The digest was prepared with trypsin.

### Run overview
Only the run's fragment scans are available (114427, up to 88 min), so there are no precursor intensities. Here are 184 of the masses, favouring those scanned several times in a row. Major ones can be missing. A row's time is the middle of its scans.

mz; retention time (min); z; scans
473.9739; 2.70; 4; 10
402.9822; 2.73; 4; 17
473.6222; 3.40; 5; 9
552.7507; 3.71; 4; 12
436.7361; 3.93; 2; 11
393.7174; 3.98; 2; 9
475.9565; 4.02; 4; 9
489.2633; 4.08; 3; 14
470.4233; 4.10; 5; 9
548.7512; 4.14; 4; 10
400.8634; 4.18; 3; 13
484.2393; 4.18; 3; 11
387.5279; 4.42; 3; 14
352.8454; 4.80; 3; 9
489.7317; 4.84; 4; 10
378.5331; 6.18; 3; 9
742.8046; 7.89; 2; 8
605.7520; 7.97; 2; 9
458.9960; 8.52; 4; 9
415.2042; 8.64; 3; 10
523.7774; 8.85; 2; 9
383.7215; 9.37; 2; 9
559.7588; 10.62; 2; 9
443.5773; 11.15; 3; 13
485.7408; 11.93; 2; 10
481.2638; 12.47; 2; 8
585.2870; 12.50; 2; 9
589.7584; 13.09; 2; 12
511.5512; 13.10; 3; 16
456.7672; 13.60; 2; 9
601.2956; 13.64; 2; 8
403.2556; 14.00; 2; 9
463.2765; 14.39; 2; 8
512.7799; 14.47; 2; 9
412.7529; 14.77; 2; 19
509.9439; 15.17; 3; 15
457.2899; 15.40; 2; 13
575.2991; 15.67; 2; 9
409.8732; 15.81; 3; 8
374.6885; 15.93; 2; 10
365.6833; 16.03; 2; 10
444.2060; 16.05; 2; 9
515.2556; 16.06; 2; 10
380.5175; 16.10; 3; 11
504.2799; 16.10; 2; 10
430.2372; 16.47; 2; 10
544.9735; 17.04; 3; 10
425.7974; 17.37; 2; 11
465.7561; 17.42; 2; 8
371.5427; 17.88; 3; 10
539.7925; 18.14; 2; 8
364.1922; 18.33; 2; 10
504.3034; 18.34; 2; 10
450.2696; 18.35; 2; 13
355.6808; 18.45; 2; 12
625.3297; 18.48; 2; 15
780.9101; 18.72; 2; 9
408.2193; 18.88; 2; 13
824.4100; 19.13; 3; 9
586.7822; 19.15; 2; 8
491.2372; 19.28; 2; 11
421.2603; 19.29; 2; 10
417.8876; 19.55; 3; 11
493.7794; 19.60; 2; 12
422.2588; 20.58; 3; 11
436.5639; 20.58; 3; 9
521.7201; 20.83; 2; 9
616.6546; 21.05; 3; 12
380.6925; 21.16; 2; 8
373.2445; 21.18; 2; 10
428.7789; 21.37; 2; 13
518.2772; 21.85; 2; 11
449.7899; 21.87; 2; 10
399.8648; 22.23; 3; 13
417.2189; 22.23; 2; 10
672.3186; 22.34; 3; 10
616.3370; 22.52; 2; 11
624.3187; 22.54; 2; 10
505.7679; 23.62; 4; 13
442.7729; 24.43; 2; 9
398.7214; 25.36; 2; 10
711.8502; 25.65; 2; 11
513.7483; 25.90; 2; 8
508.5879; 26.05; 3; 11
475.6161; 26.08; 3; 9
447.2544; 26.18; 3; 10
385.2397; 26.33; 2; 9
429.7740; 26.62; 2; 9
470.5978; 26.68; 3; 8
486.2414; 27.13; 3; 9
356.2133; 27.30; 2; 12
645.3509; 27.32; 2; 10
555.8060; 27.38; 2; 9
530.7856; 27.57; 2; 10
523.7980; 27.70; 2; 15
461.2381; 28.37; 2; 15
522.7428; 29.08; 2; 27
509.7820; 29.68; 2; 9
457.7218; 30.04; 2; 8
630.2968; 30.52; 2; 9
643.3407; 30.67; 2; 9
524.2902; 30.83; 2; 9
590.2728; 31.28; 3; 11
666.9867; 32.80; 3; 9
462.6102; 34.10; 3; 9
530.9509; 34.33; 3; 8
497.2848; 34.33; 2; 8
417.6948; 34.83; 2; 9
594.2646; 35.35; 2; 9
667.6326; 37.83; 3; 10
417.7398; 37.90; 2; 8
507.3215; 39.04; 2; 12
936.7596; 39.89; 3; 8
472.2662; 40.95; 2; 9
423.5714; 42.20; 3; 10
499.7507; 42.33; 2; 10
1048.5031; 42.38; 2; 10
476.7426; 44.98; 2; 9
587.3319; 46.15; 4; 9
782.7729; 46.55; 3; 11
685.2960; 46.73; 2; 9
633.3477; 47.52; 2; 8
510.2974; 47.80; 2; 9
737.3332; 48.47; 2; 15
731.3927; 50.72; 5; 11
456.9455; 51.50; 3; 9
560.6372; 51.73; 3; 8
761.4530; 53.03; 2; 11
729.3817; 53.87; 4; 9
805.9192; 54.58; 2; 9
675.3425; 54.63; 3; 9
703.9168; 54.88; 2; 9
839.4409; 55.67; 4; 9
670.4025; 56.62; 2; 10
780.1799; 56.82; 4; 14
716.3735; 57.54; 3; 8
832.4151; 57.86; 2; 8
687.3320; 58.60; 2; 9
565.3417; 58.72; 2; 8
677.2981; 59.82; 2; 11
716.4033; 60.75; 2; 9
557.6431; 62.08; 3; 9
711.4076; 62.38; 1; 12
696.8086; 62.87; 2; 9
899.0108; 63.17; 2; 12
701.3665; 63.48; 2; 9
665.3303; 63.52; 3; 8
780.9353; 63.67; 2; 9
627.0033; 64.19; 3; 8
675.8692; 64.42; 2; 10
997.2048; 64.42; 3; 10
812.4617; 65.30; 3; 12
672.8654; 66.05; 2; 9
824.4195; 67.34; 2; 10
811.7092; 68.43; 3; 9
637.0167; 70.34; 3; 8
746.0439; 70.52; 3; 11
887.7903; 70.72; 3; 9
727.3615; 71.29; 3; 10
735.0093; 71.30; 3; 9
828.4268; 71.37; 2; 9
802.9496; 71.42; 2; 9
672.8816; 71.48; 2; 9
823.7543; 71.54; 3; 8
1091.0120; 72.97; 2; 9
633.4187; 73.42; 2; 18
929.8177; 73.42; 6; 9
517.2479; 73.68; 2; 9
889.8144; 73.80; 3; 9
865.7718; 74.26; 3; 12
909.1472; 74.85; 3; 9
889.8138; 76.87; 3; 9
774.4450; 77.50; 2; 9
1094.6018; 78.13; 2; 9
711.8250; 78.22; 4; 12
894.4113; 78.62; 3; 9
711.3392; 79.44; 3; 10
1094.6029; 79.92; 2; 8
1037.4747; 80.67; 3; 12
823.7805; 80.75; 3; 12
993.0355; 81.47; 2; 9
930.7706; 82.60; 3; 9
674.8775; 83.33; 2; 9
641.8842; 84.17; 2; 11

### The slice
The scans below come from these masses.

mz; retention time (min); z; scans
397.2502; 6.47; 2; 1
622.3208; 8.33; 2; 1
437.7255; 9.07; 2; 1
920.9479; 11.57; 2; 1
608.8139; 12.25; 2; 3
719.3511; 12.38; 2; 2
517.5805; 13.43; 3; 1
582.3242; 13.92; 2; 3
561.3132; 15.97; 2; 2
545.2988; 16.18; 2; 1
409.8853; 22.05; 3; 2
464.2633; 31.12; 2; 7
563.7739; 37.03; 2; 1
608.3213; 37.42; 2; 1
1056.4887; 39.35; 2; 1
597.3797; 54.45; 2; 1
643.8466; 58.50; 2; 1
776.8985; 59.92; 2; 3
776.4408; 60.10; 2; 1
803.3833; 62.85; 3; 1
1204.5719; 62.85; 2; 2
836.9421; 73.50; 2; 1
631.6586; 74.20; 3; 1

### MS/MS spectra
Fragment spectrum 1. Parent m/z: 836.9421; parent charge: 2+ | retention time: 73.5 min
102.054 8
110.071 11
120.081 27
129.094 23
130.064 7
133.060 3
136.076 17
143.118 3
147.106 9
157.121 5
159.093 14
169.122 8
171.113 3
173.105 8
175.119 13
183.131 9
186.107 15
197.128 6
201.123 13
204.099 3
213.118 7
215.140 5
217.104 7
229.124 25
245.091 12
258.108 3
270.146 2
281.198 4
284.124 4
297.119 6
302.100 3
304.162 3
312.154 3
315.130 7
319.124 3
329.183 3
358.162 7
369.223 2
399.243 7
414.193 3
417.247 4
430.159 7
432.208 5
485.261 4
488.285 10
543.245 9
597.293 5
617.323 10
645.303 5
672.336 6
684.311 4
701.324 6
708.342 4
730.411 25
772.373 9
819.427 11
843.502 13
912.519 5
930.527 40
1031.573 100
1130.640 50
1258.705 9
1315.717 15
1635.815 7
Ion assignments: y1 +R 175.12 | y2 +E 304.16 | y3 +I 417.25 | y4 +A 488.29 | y5 +E 617.32 | y6 +L 730.41 | y7 +L 843.50 | y8 +S 930.53 | y9 +T 1031.57 | y10 +V 1130.64 | y11 +Q 1258.71 | y12 +G 1315.72 | b3 +LDE 358.16 | b5 +GQ 543.25 | y8-18 912.52 | a2 201.12 | internal-EGQ-18 297.12 | internal-DEG 302.10 | internal-EGQ 315.13 | internal-QVT 329.18 | internal-DEGQ 430.16
Shortlist:
#1 LDEGQVTSLLEAIER | 99%

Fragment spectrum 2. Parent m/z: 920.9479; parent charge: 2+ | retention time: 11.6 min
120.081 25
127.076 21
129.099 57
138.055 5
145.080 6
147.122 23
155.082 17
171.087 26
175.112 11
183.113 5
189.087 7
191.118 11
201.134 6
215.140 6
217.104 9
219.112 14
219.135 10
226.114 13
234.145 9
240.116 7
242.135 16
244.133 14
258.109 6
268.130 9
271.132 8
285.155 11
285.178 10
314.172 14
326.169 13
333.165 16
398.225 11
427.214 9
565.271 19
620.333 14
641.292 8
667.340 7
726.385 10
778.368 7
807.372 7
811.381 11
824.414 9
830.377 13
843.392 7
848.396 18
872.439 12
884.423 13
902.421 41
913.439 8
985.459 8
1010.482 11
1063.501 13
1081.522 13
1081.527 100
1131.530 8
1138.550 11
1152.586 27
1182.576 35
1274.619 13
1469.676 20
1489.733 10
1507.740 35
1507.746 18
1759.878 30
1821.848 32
Ion assignments: y2 +SK 234.15 | y6 726.39 | y9 +PEE 1081.53 | y10 +T 1182.58 | y13 +PDL 1507.74 | b2 +FA 219.11 | b9 985.46 | y13-18 1489.73 | b6-17 641.29 | a2 191.12 | internal-PDL 326.17 | imm(F) 120.08
Shortlist:
#1 FANPDLTPEEHQQVSK via the M+1 peak | 90%

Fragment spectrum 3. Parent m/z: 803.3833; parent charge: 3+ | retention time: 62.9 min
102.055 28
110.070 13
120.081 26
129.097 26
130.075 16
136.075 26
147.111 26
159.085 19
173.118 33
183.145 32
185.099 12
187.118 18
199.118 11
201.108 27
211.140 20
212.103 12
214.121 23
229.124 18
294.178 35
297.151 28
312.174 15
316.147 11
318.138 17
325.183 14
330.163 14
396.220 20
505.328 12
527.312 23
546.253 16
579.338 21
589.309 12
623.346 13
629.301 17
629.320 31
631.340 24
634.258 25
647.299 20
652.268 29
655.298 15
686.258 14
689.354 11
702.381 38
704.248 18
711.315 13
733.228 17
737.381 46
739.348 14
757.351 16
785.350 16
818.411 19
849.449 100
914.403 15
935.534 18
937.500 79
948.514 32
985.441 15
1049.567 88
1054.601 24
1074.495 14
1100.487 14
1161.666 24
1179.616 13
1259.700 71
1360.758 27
Ion assignments: y1 +K 147.11 | y2 +F 294.18 | y5 +DTI 623.35 | y5(2+) 312.17 | y6 +N 737.38 | y8 +SI 937.50 | y10 +EL 1179.62 | b9 914.40 | b10 +A 985.44 | b11 +D 1100.49 | y13-17(2+) 739.35 | b7-18 686.26 | internal-ELS 330.16 | imm(E) 102.06 | imm(F) 120.08
Shortlist:
#1 AEGTETDPLADEELSINDTIFK | 90%

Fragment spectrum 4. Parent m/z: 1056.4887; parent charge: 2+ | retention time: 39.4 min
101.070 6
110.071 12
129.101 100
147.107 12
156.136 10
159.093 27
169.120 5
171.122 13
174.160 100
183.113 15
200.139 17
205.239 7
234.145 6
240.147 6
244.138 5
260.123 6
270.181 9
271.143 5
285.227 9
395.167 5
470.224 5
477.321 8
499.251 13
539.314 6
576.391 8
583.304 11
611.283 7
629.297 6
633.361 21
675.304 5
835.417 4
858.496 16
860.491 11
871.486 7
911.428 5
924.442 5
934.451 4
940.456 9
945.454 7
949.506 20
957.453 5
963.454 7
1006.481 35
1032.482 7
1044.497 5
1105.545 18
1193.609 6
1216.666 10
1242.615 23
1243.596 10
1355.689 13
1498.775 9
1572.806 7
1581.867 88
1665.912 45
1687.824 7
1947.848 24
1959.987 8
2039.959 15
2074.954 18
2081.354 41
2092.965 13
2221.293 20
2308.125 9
Ion assignments: -
Shortlist: unidentified

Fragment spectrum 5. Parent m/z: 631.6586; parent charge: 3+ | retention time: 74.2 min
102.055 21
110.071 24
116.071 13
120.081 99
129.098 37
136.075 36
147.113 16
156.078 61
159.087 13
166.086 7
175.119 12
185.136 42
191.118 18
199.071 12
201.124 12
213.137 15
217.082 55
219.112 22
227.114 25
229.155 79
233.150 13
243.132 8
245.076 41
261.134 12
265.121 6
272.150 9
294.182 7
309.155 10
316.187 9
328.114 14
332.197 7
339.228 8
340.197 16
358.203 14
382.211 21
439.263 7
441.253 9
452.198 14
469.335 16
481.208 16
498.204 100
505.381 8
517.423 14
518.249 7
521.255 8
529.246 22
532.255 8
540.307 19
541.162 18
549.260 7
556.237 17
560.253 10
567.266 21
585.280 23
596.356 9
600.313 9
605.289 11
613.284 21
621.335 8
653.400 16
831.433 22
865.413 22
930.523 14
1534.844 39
Ion assignments: y1 +H 156.08 | y2 +A 227.11 | y3 +L 340.20 | y4 +V 439.26 | y5 +T 540.31 | y6 +L 653.40 | y14 1534.84 | b2 +DE 245.08 | a2 217.08 | internal-PDD 328.11 | imm(E) 102.06 | imm(H) 110.07
Shortlist:
#1 DENPDDLDKVVLTVLAH | 99%

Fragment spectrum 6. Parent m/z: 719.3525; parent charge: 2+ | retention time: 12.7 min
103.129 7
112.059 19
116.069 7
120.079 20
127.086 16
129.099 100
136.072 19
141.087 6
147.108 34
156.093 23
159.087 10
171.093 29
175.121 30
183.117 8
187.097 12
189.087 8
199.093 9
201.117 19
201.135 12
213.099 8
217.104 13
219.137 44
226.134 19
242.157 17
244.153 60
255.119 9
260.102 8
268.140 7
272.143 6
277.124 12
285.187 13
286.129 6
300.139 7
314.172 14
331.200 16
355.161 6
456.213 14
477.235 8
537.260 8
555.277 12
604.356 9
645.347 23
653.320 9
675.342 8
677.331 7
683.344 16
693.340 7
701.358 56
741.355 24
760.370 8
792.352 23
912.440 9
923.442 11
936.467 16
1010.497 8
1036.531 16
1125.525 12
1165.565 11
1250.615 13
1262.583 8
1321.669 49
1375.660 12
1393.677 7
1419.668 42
Ion assignments: y1 +R 175.12 | y5 645.35 | y6 +D 760.37 | y7 +Y 923.44 | y8 +L 1036.53 | y9 +E 1165.57 | y10 +R 1321.67 | b5 677.33 | b6 +D 792.35 | b9 +AYV 1125.53 | b10 +H 1262.58
Shortlist:
#1 DRELYDAYVHR via the M+1 peak | 99%

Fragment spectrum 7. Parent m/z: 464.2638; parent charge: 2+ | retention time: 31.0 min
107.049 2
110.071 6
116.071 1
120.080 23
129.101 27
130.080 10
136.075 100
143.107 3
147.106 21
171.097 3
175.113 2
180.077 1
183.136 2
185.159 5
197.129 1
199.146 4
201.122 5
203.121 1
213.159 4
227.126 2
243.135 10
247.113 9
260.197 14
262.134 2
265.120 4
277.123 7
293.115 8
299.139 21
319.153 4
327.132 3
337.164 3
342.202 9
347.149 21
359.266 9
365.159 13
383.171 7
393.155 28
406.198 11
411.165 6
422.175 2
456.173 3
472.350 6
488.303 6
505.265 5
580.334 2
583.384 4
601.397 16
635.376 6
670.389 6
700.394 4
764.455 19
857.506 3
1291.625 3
Ion assignments: y2 +IK 260.20 | y3 +V 359.27 | y4 +L 472.35 | y5 +E 601.40 | y6 +Y 764.46 | b2 +YY 327.13 | b3 +E 456.17 | y1-18 129.10 | y5-18 583.38 | a2 299.14 | internal-ELV 342.20 | internal-YEL 406.20 | internal-YELV 505.27 | imm(Y) 136.08
Shortlist:
#1 YYELVIK | 99%

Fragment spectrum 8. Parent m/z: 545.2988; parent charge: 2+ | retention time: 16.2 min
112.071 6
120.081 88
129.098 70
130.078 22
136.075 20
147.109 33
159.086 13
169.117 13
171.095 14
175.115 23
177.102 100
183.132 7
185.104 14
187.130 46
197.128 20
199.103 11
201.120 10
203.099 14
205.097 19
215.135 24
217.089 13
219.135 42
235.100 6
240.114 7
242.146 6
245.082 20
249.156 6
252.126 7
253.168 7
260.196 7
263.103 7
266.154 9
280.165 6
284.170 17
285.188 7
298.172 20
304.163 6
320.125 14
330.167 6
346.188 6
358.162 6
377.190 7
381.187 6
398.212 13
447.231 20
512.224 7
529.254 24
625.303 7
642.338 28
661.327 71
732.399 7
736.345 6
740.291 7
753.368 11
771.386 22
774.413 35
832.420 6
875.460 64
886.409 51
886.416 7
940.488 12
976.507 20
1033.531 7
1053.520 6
Ion assignments: y4 447.23 | y6 +DV 661.33 | y7 +L 774.41 | y8 +T 875.46 | y9 +T 976.51 | b2-18 197.13 | internal-TLD 330.17
Shortlist:
#1 LTTLDVTGNR | 99%

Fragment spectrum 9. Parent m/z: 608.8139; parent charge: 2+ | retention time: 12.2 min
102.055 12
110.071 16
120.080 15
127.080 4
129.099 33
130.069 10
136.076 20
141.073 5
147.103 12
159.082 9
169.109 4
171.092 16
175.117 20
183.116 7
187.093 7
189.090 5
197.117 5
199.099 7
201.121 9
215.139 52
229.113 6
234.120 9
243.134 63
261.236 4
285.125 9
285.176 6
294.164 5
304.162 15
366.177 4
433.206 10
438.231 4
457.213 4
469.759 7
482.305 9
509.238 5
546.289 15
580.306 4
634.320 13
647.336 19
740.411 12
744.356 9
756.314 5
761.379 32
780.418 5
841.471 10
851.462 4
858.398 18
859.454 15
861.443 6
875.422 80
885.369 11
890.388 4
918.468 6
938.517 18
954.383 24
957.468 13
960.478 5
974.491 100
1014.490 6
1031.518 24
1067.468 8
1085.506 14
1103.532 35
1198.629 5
Ion assignments: y1 +R 175.12 | y2 +E 304.16 | y3 +E 433.21 | y4 +L 546.29 | y5 +T 647.34 | y6 +N 761.38 | y7 +N 875.42 | y8 +V 974.49 | y9 +E 1103.53 | b2 +IE 243.13 | y6-17 744.36 | y7-17 858.40 | y8-17 957.47 | b4-18 438.23 | a2 215.14 | imm(E) 102.06
Shortlist:
#1 IEVNNTLEER | 99%

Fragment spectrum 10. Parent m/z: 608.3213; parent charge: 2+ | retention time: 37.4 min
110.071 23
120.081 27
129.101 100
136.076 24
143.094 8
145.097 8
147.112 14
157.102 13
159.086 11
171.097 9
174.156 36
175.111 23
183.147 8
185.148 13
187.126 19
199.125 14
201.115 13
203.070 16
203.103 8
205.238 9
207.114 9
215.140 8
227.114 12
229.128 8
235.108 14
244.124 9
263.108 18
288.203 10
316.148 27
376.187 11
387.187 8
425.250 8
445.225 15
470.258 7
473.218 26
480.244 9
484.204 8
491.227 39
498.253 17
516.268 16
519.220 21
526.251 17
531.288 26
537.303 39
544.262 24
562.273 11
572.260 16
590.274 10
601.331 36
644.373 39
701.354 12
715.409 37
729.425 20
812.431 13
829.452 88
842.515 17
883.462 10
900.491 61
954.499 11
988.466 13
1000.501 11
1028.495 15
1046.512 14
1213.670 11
Ion assignments: y2 +IR 288.20 | y4 +NE 531.29 | y5 +I 644.37 | y6 +A 715.41 | y7 +N 829.45 | y8 +A 900.49 | b3 +SDL 316.15 | b4 +A 387.19 | y7-17 812.43 | y8-17 883.46 | b5-17 484.20 | internal-INEI 470.26
Shortlist:
#1 SDLANAINEIR | 99%

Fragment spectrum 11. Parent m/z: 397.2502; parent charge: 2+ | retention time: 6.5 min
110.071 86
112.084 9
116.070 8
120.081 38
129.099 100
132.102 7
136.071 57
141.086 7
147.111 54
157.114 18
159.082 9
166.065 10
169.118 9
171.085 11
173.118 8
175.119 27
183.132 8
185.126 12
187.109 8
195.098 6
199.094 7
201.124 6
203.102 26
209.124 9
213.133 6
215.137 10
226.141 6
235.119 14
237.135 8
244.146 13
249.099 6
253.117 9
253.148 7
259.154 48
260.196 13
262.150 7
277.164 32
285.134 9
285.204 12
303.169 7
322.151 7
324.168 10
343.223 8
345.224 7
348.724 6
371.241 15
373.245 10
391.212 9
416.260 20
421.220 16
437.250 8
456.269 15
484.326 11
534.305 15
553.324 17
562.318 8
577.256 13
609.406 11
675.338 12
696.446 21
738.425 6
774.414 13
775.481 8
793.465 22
Ion assignments: y1 +K 147.11 | y2 +L 260.20 | y5 +HVL 609.41 | y6 +S 696.45 | y6(2+) 348.72 | b3 +PSH 322.15 | b4 +V 421.22 | b5 +L 534.31 | internal-SHV 324.17 | internal-SHVL 437.25 | imm(H) 110.07
Shortlist:
#1 PSHVLLK | 98%

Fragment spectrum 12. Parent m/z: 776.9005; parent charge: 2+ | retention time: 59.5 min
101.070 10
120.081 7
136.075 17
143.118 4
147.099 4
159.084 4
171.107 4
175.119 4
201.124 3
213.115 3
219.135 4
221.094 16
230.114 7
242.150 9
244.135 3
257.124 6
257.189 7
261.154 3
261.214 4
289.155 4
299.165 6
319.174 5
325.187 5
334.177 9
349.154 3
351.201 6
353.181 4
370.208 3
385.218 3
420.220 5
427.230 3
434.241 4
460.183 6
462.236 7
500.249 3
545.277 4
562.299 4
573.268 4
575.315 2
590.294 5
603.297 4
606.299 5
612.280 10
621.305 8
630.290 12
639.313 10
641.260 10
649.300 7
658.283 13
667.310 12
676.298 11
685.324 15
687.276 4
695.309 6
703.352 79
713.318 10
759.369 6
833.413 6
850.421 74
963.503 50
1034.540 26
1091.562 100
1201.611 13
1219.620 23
Ion assignments: y1 +R 175.12 | y3 +SG 319.17 | y4 +T 420.22 | y5 +W 606.30 | y6 +P 703.35 | y7 +F 850.42 | y8 +I 963.50 | y9 +A 1034.54 | y10 +G 1091.56 | y11 +Q 1219.62 | b2 +YG 221.09 | b3 +L 334.18 | b4 +Q 462.24 | b6 +GA 590.29 | y11-18 1201.61 | b6-17 573.27 | b8-17 833.41 | a4 434.24 | a6 562.30 | internal-LQ 242.15 | internal-QGA 257.12 | internal-LQGA 370.21 | imm(Q) 101.07 | imm(F) 120.08 | imm(Y) 136.08
Shortlist:
#1 YGLQGAIFPWTSGR | 99%

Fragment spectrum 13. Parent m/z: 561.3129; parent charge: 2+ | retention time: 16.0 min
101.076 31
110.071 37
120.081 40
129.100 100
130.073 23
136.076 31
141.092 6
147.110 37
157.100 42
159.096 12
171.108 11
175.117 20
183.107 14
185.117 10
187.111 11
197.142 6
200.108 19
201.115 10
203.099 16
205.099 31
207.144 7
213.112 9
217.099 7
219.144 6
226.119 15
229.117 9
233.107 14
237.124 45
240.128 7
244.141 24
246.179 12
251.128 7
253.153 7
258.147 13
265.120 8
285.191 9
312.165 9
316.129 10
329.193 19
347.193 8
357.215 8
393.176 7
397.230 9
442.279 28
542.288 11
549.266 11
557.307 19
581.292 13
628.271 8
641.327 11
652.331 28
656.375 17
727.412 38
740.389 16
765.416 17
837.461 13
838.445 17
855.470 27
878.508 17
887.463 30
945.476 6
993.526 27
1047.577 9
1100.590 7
Ion assignments: y1 +K 147.11 | y3 +AE 347.19 | y5 +YA 581.29 | y6 +A 652.33 | y7 +L 765.42 | y8 +L 878.51 | y9 +D 993.53 | b3 +KDL 357.22 | y2-18 258.15 | b2-18 226.12 | imm(Y) 136.08
Shortlist:
#1 KDLLAYAAEK | 99%

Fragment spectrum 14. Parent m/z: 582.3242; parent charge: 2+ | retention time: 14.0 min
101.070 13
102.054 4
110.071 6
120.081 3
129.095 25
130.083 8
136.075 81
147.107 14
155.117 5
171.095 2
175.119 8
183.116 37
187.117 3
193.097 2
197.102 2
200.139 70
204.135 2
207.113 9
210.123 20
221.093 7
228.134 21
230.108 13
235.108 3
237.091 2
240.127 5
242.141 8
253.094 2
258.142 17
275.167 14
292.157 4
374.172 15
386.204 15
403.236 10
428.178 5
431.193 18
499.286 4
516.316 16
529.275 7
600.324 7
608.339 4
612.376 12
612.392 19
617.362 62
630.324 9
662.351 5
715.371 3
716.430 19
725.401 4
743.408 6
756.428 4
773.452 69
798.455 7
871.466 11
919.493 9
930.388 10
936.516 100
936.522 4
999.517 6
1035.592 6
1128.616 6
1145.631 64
Ion assignments: y2 +QK 275.17 | y4 +LQ 516.32 | y5 +T 617.36 | y6 +V 716.43 | y7 +G 773.45 | y8 +Y 936.52 | y9 +V 1035.59 | b2 +QV 228.13 | y2-17 258.14 | y3-17 386.20 | y4-17 499.29 | y7-17 756.43 | y8-17 919.49 | b2-18 210.12 | b3-17 374.17 | b4-17 431.19 | b5-18 529.28 | b6-18 630.32 | b7-18 743.41 | b8-18 871.47 | b9-18 999.52 | a1 101.07 | a2 200.14 | internal-YG-28 193.10 | internal-YG 221.09 | imm(Y) 136.08
Shortlist:
#1 QVYGVTLQQK | 99%

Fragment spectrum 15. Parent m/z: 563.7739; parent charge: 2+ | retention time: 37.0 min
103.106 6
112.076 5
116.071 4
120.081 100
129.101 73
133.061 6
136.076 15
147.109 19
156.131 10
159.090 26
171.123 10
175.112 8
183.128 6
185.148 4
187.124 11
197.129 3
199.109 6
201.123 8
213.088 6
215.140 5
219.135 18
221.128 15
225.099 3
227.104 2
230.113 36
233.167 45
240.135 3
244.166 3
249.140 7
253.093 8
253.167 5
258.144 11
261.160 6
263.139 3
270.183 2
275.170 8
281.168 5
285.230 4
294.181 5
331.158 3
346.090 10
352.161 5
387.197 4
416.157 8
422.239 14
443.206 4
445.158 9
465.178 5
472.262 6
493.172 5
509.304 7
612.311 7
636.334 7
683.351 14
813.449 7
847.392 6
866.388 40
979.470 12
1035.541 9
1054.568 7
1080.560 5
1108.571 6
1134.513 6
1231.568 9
Ion assignments: y2 +QK 275.17 | y3 +F 422.24 | y5 +DV 636.33 | y7 +DD 866.39 | y8 +L 979.47 | b2 +FL 261.16 | y1-18 129.10 | y2-17 258.14 | a2 233.17 | internal-DDD 346.09 | internal-DDDV 445.16 | imm(F) 120.08
Shortlist:
#1 FLDDDVFQK | 85%

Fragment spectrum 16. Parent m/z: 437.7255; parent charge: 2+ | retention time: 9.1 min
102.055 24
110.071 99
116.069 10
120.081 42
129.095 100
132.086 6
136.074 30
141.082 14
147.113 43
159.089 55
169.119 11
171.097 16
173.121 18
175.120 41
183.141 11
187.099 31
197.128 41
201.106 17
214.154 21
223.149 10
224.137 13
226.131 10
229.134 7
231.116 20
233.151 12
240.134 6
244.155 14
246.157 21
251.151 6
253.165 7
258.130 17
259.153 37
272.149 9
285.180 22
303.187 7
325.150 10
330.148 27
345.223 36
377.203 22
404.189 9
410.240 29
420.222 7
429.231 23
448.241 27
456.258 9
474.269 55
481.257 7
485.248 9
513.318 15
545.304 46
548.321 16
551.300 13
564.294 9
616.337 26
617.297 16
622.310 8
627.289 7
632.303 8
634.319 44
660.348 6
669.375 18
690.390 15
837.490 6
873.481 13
Ion assignments: y1 +R 175.12 | y2 +A 246.16 | y3 +V 345.22 | y4 +E 474.27 | y5 +A 545.30 | b3 +(pyro)-QAF 330.15 | y4-18 456.26 | imm(E) 102.06 | imm(F) 120.08
Shortlist:
#1 (pyro)-QAFAEVAR | 99%

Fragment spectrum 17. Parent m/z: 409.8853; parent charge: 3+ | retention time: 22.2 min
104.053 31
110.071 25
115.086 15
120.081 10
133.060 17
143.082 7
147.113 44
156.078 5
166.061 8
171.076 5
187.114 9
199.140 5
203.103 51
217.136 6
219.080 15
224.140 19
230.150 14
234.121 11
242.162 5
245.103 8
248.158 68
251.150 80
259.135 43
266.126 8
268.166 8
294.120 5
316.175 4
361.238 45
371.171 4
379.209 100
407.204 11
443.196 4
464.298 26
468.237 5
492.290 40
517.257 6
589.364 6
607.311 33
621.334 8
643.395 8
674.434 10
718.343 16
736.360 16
Ion assignments: y1 +K 147.11 | y2 +T 248.16 | y3 +L 361.24 | y5 +DM 607.31 | b2 +LH 251.15 | b3 +Q 379.21 | b4 +L 492.29 | b5 +E 621.33 | b6 +D 736.36 | y2-18 230.15 | b6-18 718.34 | a4 464.30 | internal-HQ 266.13 | imm(M) 104.05 | imm(H) 110.07
Shortlist:
#1 LHQLEDMLTK | 99%

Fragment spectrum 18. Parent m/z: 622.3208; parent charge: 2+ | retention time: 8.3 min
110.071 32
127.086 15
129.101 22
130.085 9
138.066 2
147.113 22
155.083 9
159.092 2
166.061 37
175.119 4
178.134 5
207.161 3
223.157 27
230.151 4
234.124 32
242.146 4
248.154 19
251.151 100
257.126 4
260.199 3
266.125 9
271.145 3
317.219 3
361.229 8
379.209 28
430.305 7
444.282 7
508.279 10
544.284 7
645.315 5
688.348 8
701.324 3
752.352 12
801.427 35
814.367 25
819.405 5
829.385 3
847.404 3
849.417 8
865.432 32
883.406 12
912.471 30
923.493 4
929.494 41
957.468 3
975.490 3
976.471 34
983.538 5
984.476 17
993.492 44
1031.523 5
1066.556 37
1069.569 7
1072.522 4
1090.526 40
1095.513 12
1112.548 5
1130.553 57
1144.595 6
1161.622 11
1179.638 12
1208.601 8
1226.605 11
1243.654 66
Compared with scan 17, this peptide measures about 15.99 Da heavier. Shared peaks include that scan's b2, b3 and y1.
Ion assignments: y1 +K 147.11 | y4 +M(ox)LT 508.28 | y6 +ED 752.35 | y7 +L 865.43 | y8 +Q 993.49 | y9 +H 1130.55 | b2 +LH 251.15 | b3 +Q 379.21 | b7 883.41 | y1-18 129.10 | y1-17 130.09 | y2-18 230.15 | y4-64 444.28 | y6-64 688.35 | y8-64 929.49 | y8-18 975.49 | y8-17 976.47 | y9-64 1066.56 | y9-18 1112.55 | b7-64 819.41 | a2 223.16 | internal-HQ 266.13 | imm(H) 110.07
Shortlist:
#1 LHQLEDM(ox)LTK | 99%

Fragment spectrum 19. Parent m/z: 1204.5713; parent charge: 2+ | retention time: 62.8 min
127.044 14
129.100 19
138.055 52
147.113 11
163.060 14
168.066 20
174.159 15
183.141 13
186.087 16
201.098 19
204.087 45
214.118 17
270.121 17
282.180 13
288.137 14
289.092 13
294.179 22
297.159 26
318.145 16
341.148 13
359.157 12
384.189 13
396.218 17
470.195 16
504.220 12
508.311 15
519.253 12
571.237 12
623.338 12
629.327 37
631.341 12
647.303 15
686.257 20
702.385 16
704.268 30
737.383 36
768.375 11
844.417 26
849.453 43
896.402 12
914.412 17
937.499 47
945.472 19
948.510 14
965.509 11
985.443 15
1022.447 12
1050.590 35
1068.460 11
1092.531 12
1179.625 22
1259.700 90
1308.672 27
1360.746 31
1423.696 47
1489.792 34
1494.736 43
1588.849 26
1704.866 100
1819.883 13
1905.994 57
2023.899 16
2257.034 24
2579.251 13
The same neutral mass as scan 3, at another charge and at about the same time. Recurring here: that scan's b9, b10, y1, y2, y5, y6, y8 and y10.
Ion assignments: y1 +K 147.11 | y2 +F 294.18 | y4 +TI 508.31 | y5 +D 623.34 | y6 +N 737.38 | y8 +SI 937.50 | y9 +L 1050.59 | y10 +E 1179.63 | y11 +E 1308.67 | y12 +D 1423.70 | y13 +A 1494.74 | y15 +PL 1704.87 | y16 +D 1819.88 | b4 359.16 | b7 +ETD 704.27 | b9 +PL 914.41 | b10 +A 985.44 | y15-17(2+) 844.42 | b4-18 341.15 | b5-18 470.20 | b6-18 571.24 | b7-18 686.26 | b9-18 896.40 | internal-PLA 282.18
Shortlist:
#1 AEGTETDPLADEELSINDTIFK | 99%

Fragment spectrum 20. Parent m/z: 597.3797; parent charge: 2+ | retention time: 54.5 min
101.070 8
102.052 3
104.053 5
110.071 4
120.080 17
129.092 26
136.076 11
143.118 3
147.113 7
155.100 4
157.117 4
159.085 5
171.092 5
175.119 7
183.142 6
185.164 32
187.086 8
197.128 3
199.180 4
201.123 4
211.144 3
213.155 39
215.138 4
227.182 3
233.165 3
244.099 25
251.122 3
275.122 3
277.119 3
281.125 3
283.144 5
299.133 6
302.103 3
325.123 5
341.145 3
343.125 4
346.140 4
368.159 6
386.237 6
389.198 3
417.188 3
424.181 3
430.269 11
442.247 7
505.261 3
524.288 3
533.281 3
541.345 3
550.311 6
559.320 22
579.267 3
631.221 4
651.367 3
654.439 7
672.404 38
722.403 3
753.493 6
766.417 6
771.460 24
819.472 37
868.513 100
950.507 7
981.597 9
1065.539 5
Ion assignments: y1 +K 147.11 | y7 771.46 | y7(2+) 386.24 | y8 +P 868.51 | y9 +I 981.60 | y2-17 201.12 | a2 185.16 | internal-PPLLET 651.37
Shortlist:
#1 IVIPPLLETAK | 50%

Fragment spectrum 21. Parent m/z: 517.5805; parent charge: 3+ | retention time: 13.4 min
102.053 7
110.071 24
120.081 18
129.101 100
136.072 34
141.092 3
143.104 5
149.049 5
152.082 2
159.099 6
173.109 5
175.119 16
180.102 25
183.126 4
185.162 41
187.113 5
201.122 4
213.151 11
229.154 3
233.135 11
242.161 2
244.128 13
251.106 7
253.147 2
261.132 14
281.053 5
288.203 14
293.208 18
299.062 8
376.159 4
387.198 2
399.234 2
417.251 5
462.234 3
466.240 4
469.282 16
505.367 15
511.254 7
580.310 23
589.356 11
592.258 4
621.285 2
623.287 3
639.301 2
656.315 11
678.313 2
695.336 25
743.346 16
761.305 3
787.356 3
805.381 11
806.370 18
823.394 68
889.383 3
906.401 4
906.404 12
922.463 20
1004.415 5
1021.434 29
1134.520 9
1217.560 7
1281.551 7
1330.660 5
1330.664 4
Ion assignments: y4 462.23 | y6 +HG 656.32 | y7 +S 743.35 | y8 +Y 906.40 | y9 +D 1021.43 | y10 +I 1134.52 | y11 +M(ox) 1281.55 | y2-17 244.13 | y8-17 889.38 | y9-17 1004.42 | y11-64 1217.56 | a2 129.10 | imm(H) 110.07
Shortlist:
#1 GVLM(ox)IDYSHGNSNK | 99%

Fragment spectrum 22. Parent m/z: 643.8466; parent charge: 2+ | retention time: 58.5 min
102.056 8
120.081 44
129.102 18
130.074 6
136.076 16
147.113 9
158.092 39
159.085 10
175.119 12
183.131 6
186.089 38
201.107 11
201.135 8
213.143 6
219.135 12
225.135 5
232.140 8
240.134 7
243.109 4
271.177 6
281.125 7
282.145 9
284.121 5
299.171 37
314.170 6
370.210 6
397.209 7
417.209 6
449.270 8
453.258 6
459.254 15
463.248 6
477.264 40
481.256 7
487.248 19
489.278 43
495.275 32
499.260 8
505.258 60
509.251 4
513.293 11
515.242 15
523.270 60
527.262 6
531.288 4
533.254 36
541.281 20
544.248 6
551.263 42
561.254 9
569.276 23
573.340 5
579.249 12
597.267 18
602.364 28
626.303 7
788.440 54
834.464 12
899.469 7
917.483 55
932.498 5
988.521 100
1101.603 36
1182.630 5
Ion assignments: y1 +R 175.12 | y2 +G 232.14 | y5 +GTV 489.28 | y6 +L 602.36 | y7 +W 788.44 | y8 +E 917.48 | y9 +A 988.52 | y10 +L 1101.60 | b2 +NA 186.09 | b3 +L 299.17 | b4 +A 370.21 | y8-18 899.47 | b3-17 282.15 | a2 158.09 | a3 271.18 | internal-LAE 314.17 | imm(E) 102.06
Shortlist:
#1 NALAEWLGTVGR | 99%

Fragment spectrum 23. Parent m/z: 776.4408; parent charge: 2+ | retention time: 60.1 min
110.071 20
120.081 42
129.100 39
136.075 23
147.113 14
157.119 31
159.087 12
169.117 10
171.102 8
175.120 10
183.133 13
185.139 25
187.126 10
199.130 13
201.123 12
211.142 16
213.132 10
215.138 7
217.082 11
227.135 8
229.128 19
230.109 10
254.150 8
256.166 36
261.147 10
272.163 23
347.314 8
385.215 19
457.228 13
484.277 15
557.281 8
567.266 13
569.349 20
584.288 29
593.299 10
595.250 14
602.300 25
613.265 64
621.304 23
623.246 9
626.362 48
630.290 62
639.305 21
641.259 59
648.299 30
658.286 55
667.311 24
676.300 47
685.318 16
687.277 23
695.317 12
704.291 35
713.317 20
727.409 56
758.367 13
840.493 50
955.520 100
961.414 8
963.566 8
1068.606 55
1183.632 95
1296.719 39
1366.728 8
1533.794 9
Ion assignments: y1 +R 175.12 | y6 626.36 | y7 +T 727.41 | y8 +L 840.49 | y9 +D 955.52 | y10 +I 1068.61 | y11 +D 1183.63 | y12 +L 1296.72 | b3 +VGV 256.17 | b5 +LD 484.28 | internal-LTG-18 254.15 | internal-LTG 272.16 | internal-LDID 457.23
Shortlist:
#1 VGVLDIDLTGPSLPR | 99%

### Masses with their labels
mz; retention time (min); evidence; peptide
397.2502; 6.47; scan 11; PSHVLLK
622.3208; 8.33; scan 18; LHQLEDM(ox)LTK
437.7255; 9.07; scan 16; (pyro)-QAFAEVAR
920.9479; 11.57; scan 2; FANPDLTPEEHQQVSK via the M+1 peak
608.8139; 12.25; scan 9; IEVNNTLEER
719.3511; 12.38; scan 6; DRELYDAYVHR via the M+1 peak
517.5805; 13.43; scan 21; GVLM(ox)IDYSHGNSNK
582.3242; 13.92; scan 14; QVYGVTLQQK
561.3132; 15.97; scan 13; KDLLAYAAEK
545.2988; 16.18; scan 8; LTTLDVTGNR
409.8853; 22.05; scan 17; LHQLEDMLTK
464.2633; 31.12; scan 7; YYELVIK
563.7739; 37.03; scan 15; FLDDDVFQK
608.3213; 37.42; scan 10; SDLANAINEIR
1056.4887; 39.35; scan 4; unassigned
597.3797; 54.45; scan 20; IVIPPLLETAK (uncertain)
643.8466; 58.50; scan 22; NALAEWLGTVGR
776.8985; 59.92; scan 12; YGLQGAIFPWTSGR
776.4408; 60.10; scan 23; VGVLDIDLTGPSLPR
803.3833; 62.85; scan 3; AEGTETDPLADEELSINDTIFK
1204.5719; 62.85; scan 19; AEGTETDPLADEELSINDTIFK
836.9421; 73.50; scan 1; LDEGQVTSLLEAIER
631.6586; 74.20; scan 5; DENPDDLDKVVLTVLAH